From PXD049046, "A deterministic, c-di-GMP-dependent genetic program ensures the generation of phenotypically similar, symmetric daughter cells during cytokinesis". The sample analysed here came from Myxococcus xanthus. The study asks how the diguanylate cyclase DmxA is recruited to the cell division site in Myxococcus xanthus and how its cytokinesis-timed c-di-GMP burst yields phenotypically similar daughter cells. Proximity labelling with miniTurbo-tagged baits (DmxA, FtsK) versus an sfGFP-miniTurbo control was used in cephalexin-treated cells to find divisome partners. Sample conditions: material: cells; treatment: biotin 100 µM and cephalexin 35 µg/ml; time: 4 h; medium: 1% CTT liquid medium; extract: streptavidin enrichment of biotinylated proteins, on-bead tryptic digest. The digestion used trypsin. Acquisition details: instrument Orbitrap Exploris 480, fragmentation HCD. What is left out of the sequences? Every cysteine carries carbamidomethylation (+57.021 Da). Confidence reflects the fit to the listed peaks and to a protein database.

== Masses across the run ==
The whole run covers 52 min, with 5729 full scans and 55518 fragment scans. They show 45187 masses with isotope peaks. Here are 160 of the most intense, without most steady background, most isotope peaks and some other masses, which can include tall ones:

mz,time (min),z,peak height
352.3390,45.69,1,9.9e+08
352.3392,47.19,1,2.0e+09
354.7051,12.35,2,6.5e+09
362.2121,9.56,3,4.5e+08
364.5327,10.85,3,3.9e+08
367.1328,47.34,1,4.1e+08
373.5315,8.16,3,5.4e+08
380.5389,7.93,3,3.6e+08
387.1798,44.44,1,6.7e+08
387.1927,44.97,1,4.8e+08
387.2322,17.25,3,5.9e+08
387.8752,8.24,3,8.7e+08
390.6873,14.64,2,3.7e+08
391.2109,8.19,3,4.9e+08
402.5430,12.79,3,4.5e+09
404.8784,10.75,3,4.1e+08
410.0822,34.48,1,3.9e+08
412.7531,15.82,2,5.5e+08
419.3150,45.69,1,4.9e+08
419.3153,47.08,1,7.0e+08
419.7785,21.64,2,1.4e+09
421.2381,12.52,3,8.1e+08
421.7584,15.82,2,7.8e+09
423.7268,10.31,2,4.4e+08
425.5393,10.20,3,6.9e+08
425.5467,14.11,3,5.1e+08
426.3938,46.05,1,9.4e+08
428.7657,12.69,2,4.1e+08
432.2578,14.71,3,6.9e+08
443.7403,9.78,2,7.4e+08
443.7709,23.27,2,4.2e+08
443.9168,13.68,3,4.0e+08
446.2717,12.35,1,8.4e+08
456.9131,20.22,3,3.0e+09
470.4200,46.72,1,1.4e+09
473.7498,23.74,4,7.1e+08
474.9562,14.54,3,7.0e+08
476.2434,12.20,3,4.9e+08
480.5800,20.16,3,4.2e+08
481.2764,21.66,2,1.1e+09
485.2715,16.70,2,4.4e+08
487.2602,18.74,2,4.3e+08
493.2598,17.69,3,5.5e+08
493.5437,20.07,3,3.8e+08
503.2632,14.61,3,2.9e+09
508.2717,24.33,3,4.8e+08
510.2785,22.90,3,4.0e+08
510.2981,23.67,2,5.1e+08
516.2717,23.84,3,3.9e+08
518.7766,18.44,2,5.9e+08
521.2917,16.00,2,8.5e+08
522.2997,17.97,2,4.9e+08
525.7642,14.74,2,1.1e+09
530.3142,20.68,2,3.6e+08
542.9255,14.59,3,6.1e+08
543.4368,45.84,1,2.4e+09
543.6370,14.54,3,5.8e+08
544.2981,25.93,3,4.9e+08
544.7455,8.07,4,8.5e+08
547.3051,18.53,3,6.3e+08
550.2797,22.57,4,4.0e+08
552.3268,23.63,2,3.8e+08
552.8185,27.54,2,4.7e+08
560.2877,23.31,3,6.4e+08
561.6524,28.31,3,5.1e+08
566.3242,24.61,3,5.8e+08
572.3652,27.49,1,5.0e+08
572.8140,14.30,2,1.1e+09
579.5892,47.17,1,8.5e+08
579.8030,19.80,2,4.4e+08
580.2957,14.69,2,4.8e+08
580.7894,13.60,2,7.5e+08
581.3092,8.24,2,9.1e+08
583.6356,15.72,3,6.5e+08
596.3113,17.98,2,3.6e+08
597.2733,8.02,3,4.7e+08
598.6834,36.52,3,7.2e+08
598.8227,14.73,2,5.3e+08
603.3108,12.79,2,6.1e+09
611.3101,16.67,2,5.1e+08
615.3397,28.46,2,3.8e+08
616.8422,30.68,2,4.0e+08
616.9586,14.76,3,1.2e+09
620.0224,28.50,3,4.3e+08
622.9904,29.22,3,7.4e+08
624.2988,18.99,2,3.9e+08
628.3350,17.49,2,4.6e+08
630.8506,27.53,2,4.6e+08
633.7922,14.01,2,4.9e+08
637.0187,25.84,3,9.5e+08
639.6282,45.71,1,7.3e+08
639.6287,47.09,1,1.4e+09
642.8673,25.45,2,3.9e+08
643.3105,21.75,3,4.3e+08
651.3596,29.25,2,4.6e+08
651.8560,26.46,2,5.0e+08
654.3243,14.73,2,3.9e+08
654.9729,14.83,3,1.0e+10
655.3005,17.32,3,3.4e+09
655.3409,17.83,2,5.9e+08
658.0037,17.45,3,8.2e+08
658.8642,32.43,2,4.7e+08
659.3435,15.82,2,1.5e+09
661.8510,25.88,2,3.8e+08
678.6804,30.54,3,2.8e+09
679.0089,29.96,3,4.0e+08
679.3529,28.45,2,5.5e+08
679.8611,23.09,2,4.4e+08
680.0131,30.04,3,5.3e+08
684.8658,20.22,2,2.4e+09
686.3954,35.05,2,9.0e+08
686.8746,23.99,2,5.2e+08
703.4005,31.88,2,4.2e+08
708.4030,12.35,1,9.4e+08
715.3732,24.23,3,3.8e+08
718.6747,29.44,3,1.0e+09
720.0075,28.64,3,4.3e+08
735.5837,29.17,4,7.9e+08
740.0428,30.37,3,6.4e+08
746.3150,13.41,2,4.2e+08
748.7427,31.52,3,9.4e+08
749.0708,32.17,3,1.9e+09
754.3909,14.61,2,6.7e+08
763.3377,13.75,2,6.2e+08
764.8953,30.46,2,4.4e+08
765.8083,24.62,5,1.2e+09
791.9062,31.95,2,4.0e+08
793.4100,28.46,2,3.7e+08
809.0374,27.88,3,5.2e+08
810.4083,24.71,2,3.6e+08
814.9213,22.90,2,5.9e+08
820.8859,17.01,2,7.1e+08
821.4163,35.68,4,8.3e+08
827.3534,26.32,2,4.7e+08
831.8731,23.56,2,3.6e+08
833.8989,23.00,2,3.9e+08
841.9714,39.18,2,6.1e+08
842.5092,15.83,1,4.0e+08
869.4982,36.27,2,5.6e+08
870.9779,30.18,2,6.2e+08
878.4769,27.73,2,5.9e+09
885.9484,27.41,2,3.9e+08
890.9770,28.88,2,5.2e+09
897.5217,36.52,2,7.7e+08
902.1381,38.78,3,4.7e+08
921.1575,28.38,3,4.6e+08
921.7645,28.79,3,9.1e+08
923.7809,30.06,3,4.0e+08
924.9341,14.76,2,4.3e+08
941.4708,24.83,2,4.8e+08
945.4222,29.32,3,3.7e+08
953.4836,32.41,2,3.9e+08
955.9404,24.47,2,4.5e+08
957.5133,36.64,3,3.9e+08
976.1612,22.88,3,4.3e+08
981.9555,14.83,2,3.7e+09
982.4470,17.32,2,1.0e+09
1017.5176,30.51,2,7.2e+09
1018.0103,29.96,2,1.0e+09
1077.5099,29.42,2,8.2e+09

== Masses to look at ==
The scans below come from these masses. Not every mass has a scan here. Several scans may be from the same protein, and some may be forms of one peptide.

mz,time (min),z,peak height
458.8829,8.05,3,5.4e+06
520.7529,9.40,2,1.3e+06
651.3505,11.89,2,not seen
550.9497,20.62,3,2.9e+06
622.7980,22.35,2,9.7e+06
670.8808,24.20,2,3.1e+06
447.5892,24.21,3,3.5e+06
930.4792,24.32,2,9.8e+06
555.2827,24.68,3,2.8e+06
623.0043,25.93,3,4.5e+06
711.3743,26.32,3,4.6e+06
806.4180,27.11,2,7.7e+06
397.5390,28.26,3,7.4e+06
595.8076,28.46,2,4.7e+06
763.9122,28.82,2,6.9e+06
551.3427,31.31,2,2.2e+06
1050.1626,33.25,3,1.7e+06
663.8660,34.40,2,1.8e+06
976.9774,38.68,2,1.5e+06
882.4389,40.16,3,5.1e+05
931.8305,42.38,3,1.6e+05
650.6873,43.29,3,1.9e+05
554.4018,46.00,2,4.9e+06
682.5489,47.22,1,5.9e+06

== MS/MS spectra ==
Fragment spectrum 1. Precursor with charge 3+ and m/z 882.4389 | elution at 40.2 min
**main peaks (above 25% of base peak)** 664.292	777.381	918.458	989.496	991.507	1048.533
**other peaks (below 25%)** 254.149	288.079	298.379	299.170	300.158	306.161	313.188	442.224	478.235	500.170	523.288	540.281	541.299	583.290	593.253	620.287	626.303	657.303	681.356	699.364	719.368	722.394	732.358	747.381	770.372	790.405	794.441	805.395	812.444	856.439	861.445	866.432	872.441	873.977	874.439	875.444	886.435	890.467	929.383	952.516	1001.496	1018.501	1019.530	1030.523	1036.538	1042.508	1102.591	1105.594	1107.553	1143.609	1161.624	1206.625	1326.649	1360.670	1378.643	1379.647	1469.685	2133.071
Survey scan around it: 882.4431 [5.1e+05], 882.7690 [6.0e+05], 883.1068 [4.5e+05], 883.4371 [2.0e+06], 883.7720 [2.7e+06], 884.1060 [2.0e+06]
Potential peptides:
1. LGGTGTTTYALEGSSFIAGAAVQWMR | 90%
Source protein: Glycerol kinase (glpK, Q1CXI5)
Ion assignments: 299.170 AVQ internal | 300.158 LEG internal | 306.161 y(2) | 313.188 IAGA internal | 620.287 y(4) | 719.368 y(5) | 732.358 y(14)-NH3 2+ | 790.405 y(6) | 805.395 y(15) 2+ | 861.445 y(7) | 918.458 y(8) | 989.496 y(9) | 1036.538 b(11) | 1102.591 y(10) | 1378.643 b(15)-H2O | 1379.647 b(15)-H2O isotope

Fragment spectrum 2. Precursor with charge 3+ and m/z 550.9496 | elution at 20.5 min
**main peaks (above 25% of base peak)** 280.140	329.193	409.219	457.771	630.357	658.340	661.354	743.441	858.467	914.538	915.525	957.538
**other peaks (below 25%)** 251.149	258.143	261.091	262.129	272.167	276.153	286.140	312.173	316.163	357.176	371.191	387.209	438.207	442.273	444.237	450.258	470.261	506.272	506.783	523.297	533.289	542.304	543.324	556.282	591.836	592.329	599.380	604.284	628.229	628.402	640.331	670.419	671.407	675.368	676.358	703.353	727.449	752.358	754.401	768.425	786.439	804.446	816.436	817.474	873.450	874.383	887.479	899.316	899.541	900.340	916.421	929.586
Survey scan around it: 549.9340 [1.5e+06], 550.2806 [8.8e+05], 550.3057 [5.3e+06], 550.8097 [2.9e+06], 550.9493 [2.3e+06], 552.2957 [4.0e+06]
Potential peptides:
1. GSGQPLSHAIVWQDR | 90%
Source protein: Glycerol kinase (glpK, Q1CXI5)
Ion assignments: 444.237 y(7) 2+ | 556.282 y(9) 2+ | 604.284 y(4) | 661.354 y(11) 2+ | 703.353 y(5) | 816.436 y(6) | 887.479 y(7)
Likely co-fragmented peptide: AAVDLSTLGPR, 2+, precursor 550.31. Ions: 329.193 y(3) | 357.176 b(4) | 470.261 b(5) | 543.324 y(5) | 630.357 y(6) | 658.340 b(7) | 743.441 y(7) | 858.467 y(8) | 957.538 y(9)

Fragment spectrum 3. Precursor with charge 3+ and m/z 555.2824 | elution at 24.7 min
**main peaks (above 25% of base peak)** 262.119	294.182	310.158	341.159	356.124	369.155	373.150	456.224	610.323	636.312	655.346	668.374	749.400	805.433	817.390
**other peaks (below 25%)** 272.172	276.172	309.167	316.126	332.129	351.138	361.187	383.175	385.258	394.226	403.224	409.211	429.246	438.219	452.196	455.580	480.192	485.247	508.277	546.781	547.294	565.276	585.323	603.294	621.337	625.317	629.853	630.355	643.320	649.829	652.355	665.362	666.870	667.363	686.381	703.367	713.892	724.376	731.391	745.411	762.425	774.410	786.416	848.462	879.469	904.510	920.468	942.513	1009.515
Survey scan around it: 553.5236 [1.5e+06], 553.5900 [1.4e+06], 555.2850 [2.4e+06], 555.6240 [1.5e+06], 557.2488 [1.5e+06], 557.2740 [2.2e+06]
Potential peptides:
1. AMELSEVVHPADLPR | 90%
Source protein: histidine kinase (HNV28_22005, A0A7Y4MTU9)
Ion assignments: 272.172 y(2) | 332.129 b(3) | 385.258 y(3) | 403.224 y(7) 2+ | 610.323 y(11) 2+ | 666.870 y(12) 2+ | 668.374 y(6) | 731.391 y(13) 2+ | 805.433 y(7) | 904.510 y(8)

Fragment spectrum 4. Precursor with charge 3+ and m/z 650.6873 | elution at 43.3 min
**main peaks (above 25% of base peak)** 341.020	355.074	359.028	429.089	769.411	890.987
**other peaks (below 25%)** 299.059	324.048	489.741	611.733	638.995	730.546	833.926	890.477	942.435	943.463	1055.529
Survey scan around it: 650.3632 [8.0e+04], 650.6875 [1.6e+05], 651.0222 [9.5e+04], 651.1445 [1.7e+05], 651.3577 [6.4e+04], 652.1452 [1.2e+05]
Potential peptides:
1. AVLEGIALQIHDLAEAMR | 90%
Source protein: Glycerol kinase (glpK, Q1CXI5)
Ion assignments: 769.411 y(14) 2+ | 833.926 y(15) 2+ | 890.477 y(16) 2+ | 890.987 y(16) 2+ isotope | 942.435 y(8) | 1055.529 y(9)

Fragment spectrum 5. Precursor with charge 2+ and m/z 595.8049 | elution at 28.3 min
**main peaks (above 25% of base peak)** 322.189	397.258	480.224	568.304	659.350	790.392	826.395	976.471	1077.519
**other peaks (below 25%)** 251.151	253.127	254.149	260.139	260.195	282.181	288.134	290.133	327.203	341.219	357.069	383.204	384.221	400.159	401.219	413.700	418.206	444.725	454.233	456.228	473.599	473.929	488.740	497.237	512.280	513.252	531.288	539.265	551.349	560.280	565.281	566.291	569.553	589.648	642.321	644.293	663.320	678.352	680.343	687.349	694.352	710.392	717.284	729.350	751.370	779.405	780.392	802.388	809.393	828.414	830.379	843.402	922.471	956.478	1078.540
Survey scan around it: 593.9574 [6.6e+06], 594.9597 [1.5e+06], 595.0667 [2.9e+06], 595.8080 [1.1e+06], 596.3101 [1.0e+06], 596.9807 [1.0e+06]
Potential peptides:
1. LTWMFDHLK | 99%
Source protein: Glycerol kinase (glpK, Q1CXI5)
Ion assignments: 260.195 y(2) | 383.204 b(3)-H2O | 397.258 y(3) | 400.159 FDH internal | 401.219 b(3) | 480.224 y(7)-NH3 2+ | 488.740 y(7) 2+ | 512.280 y(4) | 539.265 y(8) 2+ | 642.321 y(5)-NH3 | 659.350 y(5) | 790.392 y(6) | 976.471 y(7) | 1077.519 y(8)

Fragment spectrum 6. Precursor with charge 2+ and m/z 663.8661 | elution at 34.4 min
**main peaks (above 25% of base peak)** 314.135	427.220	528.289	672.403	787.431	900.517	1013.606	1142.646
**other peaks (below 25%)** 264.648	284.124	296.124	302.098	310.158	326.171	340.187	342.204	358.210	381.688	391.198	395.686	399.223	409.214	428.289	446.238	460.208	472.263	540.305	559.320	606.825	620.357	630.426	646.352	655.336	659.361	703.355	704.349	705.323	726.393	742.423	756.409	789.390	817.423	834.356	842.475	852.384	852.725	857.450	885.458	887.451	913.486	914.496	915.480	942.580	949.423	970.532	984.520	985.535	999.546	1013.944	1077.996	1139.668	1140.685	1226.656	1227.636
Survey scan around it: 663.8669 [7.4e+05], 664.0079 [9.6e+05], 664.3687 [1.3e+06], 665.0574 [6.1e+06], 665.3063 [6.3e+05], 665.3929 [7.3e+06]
Potential peptides:
1. SPEIIDLLAEAR | 99%
Source protein: Hydrolase, alpha/beta fold family (MXAN_7435, Q1CVN3)
Ion assignments: 296.124 b(3)-H2O | 314.135 b(3) | 340.187 PEI internal | 342.204 IID internal | 399.223 a(4) | 409.214 b(4)-H2O | 427.220 b(4) | 446.238 y(4) | 540.305 b(5) | 559.320 y(5) | 620.357 y(11) 2+ | 655.336 b(6) | 672.403 y(6) | 787.431 y(7) | 900.517 y(8) | 1013.606 y(9) | 1142.646 y(10)

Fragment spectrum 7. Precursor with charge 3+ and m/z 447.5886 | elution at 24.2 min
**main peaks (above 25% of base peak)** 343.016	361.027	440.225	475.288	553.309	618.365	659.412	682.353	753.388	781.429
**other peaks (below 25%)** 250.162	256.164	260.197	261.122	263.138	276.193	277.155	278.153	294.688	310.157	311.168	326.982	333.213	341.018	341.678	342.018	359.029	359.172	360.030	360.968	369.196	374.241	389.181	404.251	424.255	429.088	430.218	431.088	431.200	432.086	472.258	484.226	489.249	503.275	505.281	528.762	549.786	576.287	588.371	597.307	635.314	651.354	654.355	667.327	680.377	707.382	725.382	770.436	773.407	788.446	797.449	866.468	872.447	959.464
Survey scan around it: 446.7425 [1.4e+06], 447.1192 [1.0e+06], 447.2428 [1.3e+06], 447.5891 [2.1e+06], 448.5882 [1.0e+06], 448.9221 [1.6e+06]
Potential peptides:
1. RAPDIEALAASVK | 99%
Source protein: Glycerol kinase (glpK, Q1CXI5)
Ion assignments: 256.164 ALA internal | 277.155 b(5) 2+ | 294.688 y(6) 2+ | 333.213 y(3) | 341.678 b(6) 2+ | 404.251 y(4) | 440.225 b(4) | 475.288 y(5) | 553.309 b(5) | 588.371 y(6) | 654.355 a(6) | 659.412 y(7) | 682.353 b(6) | 753.388 b(7) | 770.436 y(8)-H2O | 788.446 y(8) | 866.468 b(8)
Likely co-fragmented peptide: VALPSFQLDGHR, 3+, precursor 447.24. Ions: 369.196 y(3) | 484.226 y(4) | 597.307 y(5) | 959.464 y(8)

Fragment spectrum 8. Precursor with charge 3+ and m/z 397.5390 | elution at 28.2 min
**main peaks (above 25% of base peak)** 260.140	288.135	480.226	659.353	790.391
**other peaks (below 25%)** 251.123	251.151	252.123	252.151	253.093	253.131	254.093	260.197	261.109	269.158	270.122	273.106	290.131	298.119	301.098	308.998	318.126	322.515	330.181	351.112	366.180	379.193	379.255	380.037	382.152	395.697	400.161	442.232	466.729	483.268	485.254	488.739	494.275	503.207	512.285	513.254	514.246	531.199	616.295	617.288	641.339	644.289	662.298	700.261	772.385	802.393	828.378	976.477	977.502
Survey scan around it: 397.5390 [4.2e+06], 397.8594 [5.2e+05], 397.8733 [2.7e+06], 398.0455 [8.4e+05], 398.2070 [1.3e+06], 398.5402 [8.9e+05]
The same neutral mass as scan 5, at another charge and at about the same time. Shared peaks include scan 5's y(2), y(4), y(5), y(6), y(7) and y(7) 2+.
Potential peptides:
1. LTWMFDHLK | 99%
Source protein: Glycerol kinase (glpK, Q1CXI5)
Ion assignments: 251.151 HL internal | 253.093 DH internal | 260.140 TW-CO internal | 260.197 y(2) | 270.122 TW-H2O internal | 288.135 TW internal | 290.131 WM-CO internal | 318.126 WM internal | 330.181 y(5) 2+ | 366.180 DHL internal | 395.697 y(6) 2+ | 400.161 FDH internal | 480.226 y(7)-NH3 2+ | 488.739 y(7) 2+ | 494.275 y(4)-H2O | 512.285 y(4) | 514.246 b(4)-H2O | 531.199 MFDH internal | 641.339 y(5)-H2O | 659.353 y(5) | 772.385 y(6)-H2O | 790.391 y(6) | 976.477 y(7)

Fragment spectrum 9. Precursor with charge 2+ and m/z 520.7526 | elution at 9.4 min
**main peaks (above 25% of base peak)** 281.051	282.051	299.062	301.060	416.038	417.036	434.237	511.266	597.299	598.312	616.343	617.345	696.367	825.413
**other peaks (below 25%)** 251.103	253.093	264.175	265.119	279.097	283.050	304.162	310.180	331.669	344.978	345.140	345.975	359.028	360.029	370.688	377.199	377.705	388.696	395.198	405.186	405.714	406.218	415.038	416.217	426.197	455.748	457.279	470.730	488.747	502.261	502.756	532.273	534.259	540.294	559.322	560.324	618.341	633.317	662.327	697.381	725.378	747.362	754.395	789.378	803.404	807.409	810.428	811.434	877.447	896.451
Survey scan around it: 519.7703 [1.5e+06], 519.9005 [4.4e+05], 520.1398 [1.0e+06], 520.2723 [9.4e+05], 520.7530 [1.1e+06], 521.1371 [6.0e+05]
Potential peptides:
1. GSAEVYGTTR | 99%
Source protein: Glycerol kinase (glpK, Q1CXI5)
Ion assignments: 345.140 b(4) | 426.197 b(5)-H2O | 434.237 y(4) | 597.299 y(5) | 696.367 y(6) | 807.409 y(7)-H2O | 825.413 y(7) | 896.451 y(8)

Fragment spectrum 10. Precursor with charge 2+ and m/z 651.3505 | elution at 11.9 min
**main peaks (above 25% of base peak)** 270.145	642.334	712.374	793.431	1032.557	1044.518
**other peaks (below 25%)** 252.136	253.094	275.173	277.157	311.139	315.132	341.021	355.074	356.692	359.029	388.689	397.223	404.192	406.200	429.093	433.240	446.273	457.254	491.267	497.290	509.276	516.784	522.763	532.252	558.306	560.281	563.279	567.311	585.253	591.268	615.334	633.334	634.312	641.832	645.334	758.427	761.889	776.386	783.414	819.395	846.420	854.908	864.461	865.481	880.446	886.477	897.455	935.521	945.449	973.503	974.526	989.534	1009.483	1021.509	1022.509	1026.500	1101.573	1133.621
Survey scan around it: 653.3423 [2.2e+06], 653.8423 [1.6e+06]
Potential peptides: unassigned
Part of the spectrum fits: YLENAPSAPANR, 2+, precursor 651.82. Ions: 277.157 b(2) | 406.200 b(3) | 457.254 y(4) | 712.374 y(7) | 783.414 y(8) | 897.455 y(9) | 1026.500 y(10)

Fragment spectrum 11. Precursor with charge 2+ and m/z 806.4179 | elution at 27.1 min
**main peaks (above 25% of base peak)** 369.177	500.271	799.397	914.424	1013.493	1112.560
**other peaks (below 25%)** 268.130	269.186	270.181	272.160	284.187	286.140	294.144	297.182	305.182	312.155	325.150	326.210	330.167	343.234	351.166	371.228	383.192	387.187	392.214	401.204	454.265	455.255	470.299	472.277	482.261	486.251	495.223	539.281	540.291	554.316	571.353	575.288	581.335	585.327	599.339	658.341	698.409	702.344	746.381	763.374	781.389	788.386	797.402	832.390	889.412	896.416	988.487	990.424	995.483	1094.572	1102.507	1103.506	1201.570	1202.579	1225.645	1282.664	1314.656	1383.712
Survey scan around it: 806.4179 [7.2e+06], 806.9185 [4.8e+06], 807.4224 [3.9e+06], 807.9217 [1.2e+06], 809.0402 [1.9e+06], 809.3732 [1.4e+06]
Potential peptides:
1. EVTGLVVDPYFSGTK | 99%
Source protein: Glycerol kinase (glpK, Q1CXI5)
Ion assignments: 270.181 GLV internal | 272.160 TGL internal | 305.182 y(3) | 312.155 b(3)-H2O | 330.167 b(3) | 369.177 b(4)-H2O | 371.228 VTGL internal | 387.187 b(4) | 392.214 y(4) | 472.277 a(5) | 482.261 b(5)-H2O | 495.223 PYFS internal | 500.271 b(5) | 539.281 y(5) | 599.339 b(6) | 698.409 b(7) | 702.344 y(6) | 781.389 y(7)-H2O | 799.397 y(7) | 896.416 y(8)-H2O | 914.424 y(8) | 995.483 y(9)-H2O | 1013.493 y(9) | 1112.560 y(10) | 1225.645 y(11) | 1282.664 y(12) | 1383.712 y(13)

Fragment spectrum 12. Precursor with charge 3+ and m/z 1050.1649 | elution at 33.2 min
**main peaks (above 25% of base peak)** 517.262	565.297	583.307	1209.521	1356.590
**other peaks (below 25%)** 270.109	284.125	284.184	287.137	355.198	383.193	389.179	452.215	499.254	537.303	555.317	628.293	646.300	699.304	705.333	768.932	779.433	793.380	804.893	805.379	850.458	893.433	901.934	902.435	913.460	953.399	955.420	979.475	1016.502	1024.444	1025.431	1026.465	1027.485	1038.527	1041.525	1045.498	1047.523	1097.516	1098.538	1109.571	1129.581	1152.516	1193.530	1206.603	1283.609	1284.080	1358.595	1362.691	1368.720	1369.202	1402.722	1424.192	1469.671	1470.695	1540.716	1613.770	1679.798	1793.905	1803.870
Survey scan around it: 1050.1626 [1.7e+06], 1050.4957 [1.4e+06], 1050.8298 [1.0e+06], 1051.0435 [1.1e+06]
Potential peptides:
1. SLPDGIPVAGMAGDQQAALFGQACFEPGESK | 99%
Source protein: Glycerol kinase (glpK, Q1CXI5)
Ion assignments: 270.109 PDG internal | 284.125 EPG internal | 383.193 LPDG internal | 452.215 b(5)-H2O | 499.254 y(5)-H2O | 517.262 y(5) | 555.317 a(6) | 565.297 b(6)-H2O | 583.307 b(6) | 628.293 y(6)-H2O | 646.300 y(6) | 779.433 b(8) | 793.380 y(7) | 850.458 b(9) | 953.399 y(8) | 1024.444 y(9) | 1038.527 b(11) | 1109.571 b(12) | 1152.516 y(10) | 1209.521 y(11) | 1283.609 y(25) 2+ | 1356.590 y(12) | 1469.671 y(13) | 1540.716 y(14) | 1679.798 b(18)

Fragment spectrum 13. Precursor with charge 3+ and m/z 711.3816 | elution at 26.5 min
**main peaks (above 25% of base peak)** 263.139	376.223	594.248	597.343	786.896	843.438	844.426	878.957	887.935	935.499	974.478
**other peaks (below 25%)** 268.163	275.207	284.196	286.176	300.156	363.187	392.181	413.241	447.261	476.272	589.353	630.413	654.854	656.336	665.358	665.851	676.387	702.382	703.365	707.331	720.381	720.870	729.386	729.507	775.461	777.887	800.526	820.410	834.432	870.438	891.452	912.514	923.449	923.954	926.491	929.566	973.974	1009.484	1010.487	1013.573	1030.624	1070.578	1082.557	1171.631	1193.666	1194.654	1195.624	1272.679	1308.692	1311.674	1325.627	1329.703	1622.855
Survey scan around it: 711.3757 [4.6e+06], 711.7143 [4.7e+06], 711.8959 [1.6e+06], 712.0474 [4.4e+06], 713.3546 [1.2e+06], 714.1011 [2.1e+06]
Potential peptides:
1. YVLALDQGTTGTHVSILDTK | 99%
Source protein: Glycerol kinase (glpK, Q1CXI5)
Ion assignments: 263.139 b(2) | 284.196 VLA internal | 286.176 y(5)-H2O 2+ | 300.156 ALD internal | 363.187 y(3) | 376.223 b(3) | 413.241 LALD internal | 447.261 b(4) | 476.272 y(4) | 589.353 y(5) | 665.358 y(13) 2+ | 676.387 y(6) | 720.381 y(14)-H2O 2+ | 720.870 y(14)-NH3 2+ | 729.386 y(14) 2+ | 775.461 y(7) | 777.887 y(15)-H2O 2+ | 786.896 y(15) 2+ | 834.432 y(16)-H2O 2+ | 843.438 y(16) 2+ | 870.438 y(17)-NH3 2+ | 878.957 y(17) 2+ | 912.514 y(8) | 926.491 y(18)-H2O 2+ | 935.499 y(18) 2+ | 1070.578 y(10) | 1171.631 y(11) | 1272.679 y(12) | 1329.703 y(13)

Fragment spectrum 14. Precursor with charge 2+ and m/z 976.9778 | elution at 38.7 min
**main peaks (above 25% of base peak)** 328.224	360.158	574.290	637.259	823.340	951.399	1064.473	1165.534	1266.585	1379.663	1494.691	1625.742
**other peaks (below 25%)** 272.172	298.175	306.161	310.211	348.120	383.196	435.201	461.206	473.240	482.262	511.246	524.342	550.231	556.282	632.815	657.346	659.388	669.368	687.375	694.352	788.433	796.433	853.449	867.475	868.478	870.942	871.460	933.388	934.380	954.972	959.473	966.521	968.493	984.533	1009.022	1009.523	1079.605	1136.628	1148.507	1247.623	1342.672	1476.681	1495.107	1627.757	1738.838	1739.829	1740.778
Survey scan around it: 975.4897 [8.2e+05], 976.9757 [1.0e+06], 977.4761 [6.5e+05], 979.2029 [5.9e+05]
Potential peptides:
1. TLLMDLTTLQWSDEMR | 99%
Source protein: Glycerol kinase (glpK, Q1CXI5)
Ion assignments: 306.161 y(2) | 310.211 b(3)-H2O | 328.224 b(3) | 360.158 LMD internal | 435.201 y(3) | 461.206 MDLT internal | 473.240 LLMD internal | 550.231 y(4) | 556.282 b(5)-H2O | 574.290 b(5) | 637.259 y(5) | 669.368 b(6)-H2O | 687.375 b(6) | 788.433 b(7) | 823.340 y(6) | 871.460 b(8)-H2O | 933.388 y(7)-H2O | 934.380 y(7)-NH3 | 951.399 y(7) | 984.533 b(9)-H2O | 1064.473 y(8) | 1148.507 y(9)-NH3 | 1165.534 y(9) | 1266.585 y(10) | 1379.663 y(11) | 1476.681 y(12)-H2O | 1494.691 y(12) | 1625.742 y(13) | 1738.838 y(14) | 1739.829 y(14) isotope

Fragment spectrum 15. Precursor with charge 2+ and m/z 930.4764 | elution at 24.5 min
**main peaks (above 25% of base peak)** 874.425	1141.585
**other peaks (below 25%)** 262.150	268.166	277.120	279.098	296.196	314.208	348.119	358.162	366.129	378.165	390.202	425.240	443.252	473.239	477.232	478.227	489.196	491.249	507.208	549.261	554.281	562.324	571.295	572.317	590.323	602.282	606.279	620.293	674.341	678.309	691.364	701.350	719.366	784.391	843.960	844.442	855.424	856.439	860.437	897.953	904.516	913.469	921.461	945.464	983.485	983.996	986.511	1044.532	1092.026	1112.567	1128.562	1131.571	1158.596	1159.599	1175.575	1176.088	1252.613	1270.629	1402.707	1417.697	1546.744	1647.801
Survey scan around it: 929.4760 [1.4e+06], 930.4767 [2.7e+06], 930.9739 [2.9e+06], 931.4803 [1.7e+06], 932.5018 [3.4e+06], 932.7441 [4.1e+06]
Potential peptides:
1. LVTEFEPVAPVEASESR | 99%
Source protein: histidine kinase (HNV28_22005, A0A7Y4MTU9)
Ion assignments: 262.150 y(2) | 268.166 PVA internal | 277.120 EF internal | 296.196 b(3)-H2O | 314.208 b(3) | 378.165 TEF internal | 425.240 b(4)-H2O | 443.252 b(4) | 473.239 y(9) 2+ | 477.232 VTEF internal | 478.227 y(4) | 507.208 TEFE internal | 549.261 y(5) | 562.324 a(5) | 571.295 y(11) 2+ | 572.317 b(5)-H2O | 590.323 b(5) | 678.309 y(6) | 691.364 a(6) | 701.350 b(6)-H2O | 719.366 b(6) | 874.425 y(8) | 921.461 p-H2O 2+ | 945.464 y(9) | 986.511 b(9) | 1044.532 y(10) | 1141.585 y(11) | 1252.613 y(12)-H2O | 1270.629 y(12) | 1417.697 y(13) | 1546.744 y(14) | 1647.801 y(15)

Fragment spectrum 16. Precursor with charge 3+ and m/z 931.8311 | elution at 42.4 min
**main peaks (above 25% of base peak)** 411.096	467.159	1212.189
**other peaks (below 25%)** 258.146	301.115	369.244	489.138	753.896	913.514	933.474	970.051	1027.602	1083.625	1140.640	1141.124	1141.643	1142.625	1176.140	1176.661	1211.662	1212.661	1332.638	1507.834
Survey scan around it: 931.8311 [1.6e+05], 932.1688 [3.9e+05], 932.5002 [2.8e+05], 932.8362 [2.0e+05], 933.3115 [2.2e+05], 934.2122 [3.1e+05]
Potential peptides:
1. ADGGAAANNLLMQFQADVLGVPLVRPR | 90%
Source protein: Glycerol kinase (glpK, Q1CXI5)
Ion assignments: 301.115 b(4) | 369.244 y(6) 2+ | 913.514 y(16) 2+ | 970.051 y(17) 2+ | 1083.625 y(19) 2+ | 1140.640 y(20) 2+ | 1176.140 y(21) 2+ | 1211.662 y(22) 2+

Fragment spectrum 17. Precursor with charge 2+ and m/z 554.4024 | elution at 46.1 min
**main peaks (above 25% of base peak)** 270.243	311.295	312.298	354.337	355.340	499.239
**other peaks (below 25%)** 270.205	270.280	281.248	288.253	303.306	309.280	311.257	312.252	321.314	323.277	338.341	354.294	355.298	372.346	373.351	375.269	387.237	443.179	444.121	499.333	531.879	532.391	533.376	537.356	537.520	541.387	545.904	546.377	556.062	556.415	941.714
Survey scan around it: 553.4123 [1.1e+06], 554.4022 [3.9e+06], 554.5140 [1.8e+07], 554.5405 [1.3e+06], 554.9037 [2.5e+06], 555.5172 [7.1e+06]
Potential peptides: not identified

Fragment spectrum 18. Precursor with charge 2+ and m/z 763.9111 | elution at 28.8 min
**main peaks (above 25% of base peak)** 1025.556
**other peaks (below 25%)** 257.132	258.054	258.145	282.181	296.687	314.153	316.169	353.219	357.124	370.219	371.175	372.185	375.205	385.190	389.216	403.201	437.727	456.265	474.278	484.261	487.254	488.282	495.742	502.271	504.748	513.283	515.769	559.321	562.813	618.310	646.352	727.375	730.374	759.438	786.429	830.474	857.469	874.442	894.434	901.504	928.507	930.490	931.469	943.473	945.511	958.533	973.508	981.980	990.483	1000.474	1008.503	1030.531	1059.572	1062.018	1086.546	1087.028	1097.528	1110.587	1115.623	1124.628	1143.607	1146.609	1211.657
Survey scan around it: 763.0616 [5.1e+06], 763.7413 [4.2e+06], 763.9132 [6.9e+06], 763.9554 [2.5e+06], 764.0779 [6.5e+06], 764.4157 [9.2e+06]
Potential peptides:
1. AMLSVPAACLPQIR | 90%
Source protein: Glycerol kinase (glpK, Q1CXI5)
Ion assignments: 316.169 b(3) | 371.175 CLP internal | 375.205 a(4) | 385.190 b(4)-H2O | 403.201 b(4) | 474.278 a(5) | 484.261 b(5)-H2O | 502.271 b(5) | 513.283 y(9) 2+ | 562.813 y(10) 2+ | 786.429 y(6) | 857.469 y(7) | 928.507 y(8) | 1025.556 y(9) | 1124.628 y(10) | 1211.657 y(11)
Likely co-fragmented peptide: AAREEGIFVGISTGAALSAVNQK, 3+, precursor 763.74. Ions: 389.216 y(3) | 488.282 y(4) | 559.321 y(5) | 646.352 y(6) | 727.375 b(7) | 759.438 y(7) | 830.474 y(8) | 874.442 b(8) | 958.533 y(10) | 973.508 b(9) | 1030.531 b(10) | 1146.609 y(12)

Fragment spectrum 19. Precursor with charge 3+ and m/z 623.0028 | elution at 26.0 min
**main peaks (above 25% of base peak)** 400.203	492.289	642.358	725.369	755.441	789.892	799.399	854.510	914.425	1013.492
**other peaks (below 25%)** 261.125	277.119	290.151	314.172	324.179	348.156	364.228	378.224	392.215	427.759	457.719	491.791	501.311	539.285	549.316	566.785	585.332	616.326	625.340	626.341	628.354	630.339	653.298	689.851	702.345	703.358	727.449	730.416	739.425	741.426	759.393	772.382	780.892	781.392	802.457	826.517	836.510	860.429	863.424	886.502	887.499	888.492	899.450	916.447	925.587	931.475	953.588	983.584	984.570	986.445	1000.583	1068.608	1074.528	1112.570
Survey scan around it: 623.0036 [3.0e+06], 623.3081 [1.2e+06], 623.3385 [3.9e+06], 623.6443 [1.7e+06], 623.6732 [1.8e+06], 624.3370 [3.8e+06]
Against scan 11, the neutral mass is about 255.17 Da heavier. Shared peaks include scan 11's y(4), y(5), y(6), y(7), y(8), y(9) and y(10). Moved by the same mass: that scan's b(3) to 585.332 (b(5) here), b(4) to 642.358 (b(6) here), b(5) to 755.441 (b(7) here), b(6) to 854.510 (b(8) here), b(7) to 953.588 (b(9) here).
Potential peptides:
1. VREVTGLVVDPYFSGTK | 99%
Source protein: Glycerol kinase (glpK, Q1CXI5)
Ion assignments: 261.125 PY internal | 314.172 VVD internal | 378.224 b(7) 2+ | 392.215 y(4) | 400.203 y(7) 2+ | 427.759 b(8) 2+ | 457.719 y(8) 2+ | 539.285 y(5) | 585.332 b(5) | 625.340 b(6)-NH3 | 642.358 b(6) | 653.298 PYFSGT internal | 702.345 y(6) | 727.449 a(7) | 755.441 b(7) | 781.392 y(7)-H2O | 799.399 y(7) | 826.517 a(8) | 836.510 b(8)-H2O | 854.510 b(8) | 914.425 y(8) | 925.587 a(9) | 953.588 b(9) | 1013.492 y(9) | 1068.608 b(10) | 1112.570 y(10)

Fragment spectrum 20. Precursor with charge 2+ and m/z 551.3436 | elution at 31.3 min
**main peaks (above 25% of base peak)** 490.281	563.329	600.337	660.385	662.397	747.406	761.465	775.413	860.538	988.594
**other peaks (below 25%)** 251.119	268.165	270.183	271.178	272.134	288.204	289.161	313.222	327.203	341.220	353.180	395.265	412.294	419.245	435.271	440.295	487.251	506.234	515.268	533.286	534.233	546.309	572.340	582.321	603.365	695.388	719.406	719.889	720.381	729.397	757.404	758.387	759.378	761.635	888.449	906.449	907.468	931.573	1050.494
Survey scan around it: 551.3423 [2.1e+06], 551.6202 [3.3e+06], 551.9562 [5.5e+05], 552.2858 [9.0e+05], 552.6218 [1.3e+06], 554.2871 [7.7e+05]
Potential peptides:
1. LGAVVVQFLR | 99%
Source protein: Hydrolase, alpha/beta fold family (MXAN_7435, Q1CVN3)
Ion assignments: 270.183 AVV internal | 271.178 y(2)-NH3 | 288.204 y(2) | 313.222 a(4) | 327.203 VVQ internal | 341.220 b(4) | 412.294 a(5) | 435.271 y(3) | 440.295 b(5) | 546.309 y(4)-NH3 | 563.329 y(4) | 662.397 y(5) | 761.465 y(6) | 860.538 y(7) | 931.573 y(8) | 988.594 y(9)

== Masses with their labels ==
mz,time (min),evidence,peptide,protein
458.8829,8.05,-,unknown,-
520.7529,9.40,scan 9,GSAEVYGTTR,glpK
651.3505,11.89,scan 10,unknown,-
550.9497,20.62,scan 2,GSGQPLSHAIVWQDR,glpK
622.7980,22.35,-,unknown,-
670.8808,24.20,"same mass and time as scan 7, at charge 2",RAPDIEALAASVK,glpK
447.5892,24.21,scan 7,RAPDIEALAASVK,glpK
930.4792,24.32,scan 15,LVTEFEPVAPVEASESR,histidine kinase (A0A7Y4MTU9)
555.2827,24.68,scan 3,AMELSEVVHPADLPR,histidine kinase (A0A7Y4MTU9)
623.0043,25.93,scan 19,VREVTGLVVDPYFSGTK,glpK
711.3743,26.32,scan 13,YVLALDQGTTGTHVSILDTK,glpK
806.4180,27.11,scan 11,EVTGLVVDPYFSGTK,glpK
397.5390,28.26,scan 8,LTWMFDHLK,glpK
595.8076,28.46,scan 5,LTWMFDHLK,glpK
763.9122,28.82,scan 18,AMLSVPAACLPQIR,glpK
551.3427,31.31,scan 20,LGAVVVQFLR,"Hydrolase, alpha/beta fold family (Q1CVN3)"
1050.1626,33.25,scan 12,SLPDGIPVAGMAGDQQAALFGQACFEPGESK,glpK
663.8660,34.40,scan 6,SPEIIDLLAEAR,"Hydrolase, alpha/beta fold family (Q1CVN3)"
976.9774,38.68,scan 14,TLLMDLTTLQWSDEMR,glpK
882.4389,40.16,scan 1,LGGTGTTTYALEGSSFIAGAAVQWMR,glpK
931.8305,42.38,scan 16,ADGGAAANNLLMQFQADVLGVPLVRPR,glpK
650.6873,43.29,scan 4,AVLEGIALQIHDLAEAMR,glpK
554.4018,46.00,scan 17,unknown,-
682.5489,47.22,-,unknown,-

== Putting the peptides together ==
- Scans 1, 2, 4, 5, 7, 8, 9, 11, 12, 13, 14, 16, 18 and 19: 13 peptides of Glycerol kinase (glpK, Q1CXI5). These scans cover residues 6-25, 93-107, 125-150, 190-229, 233-263, 295-320, 328-340, 382-399 and 411-437 of its 496 residues.
- Scans 3 and 15: 2 peptides of histidine kinase (HNV28_22005, A0A7Y4MTU9). These scans cover residues 188-202 and 501-517 of its 768 residues.
- Scans 6 and 20: 2 peptides of Hydrolase, alpha/beta fold family (MXAN_7435, Q1CVN3). These scans cover residues 167-178 and 253-262 of its 265 residues.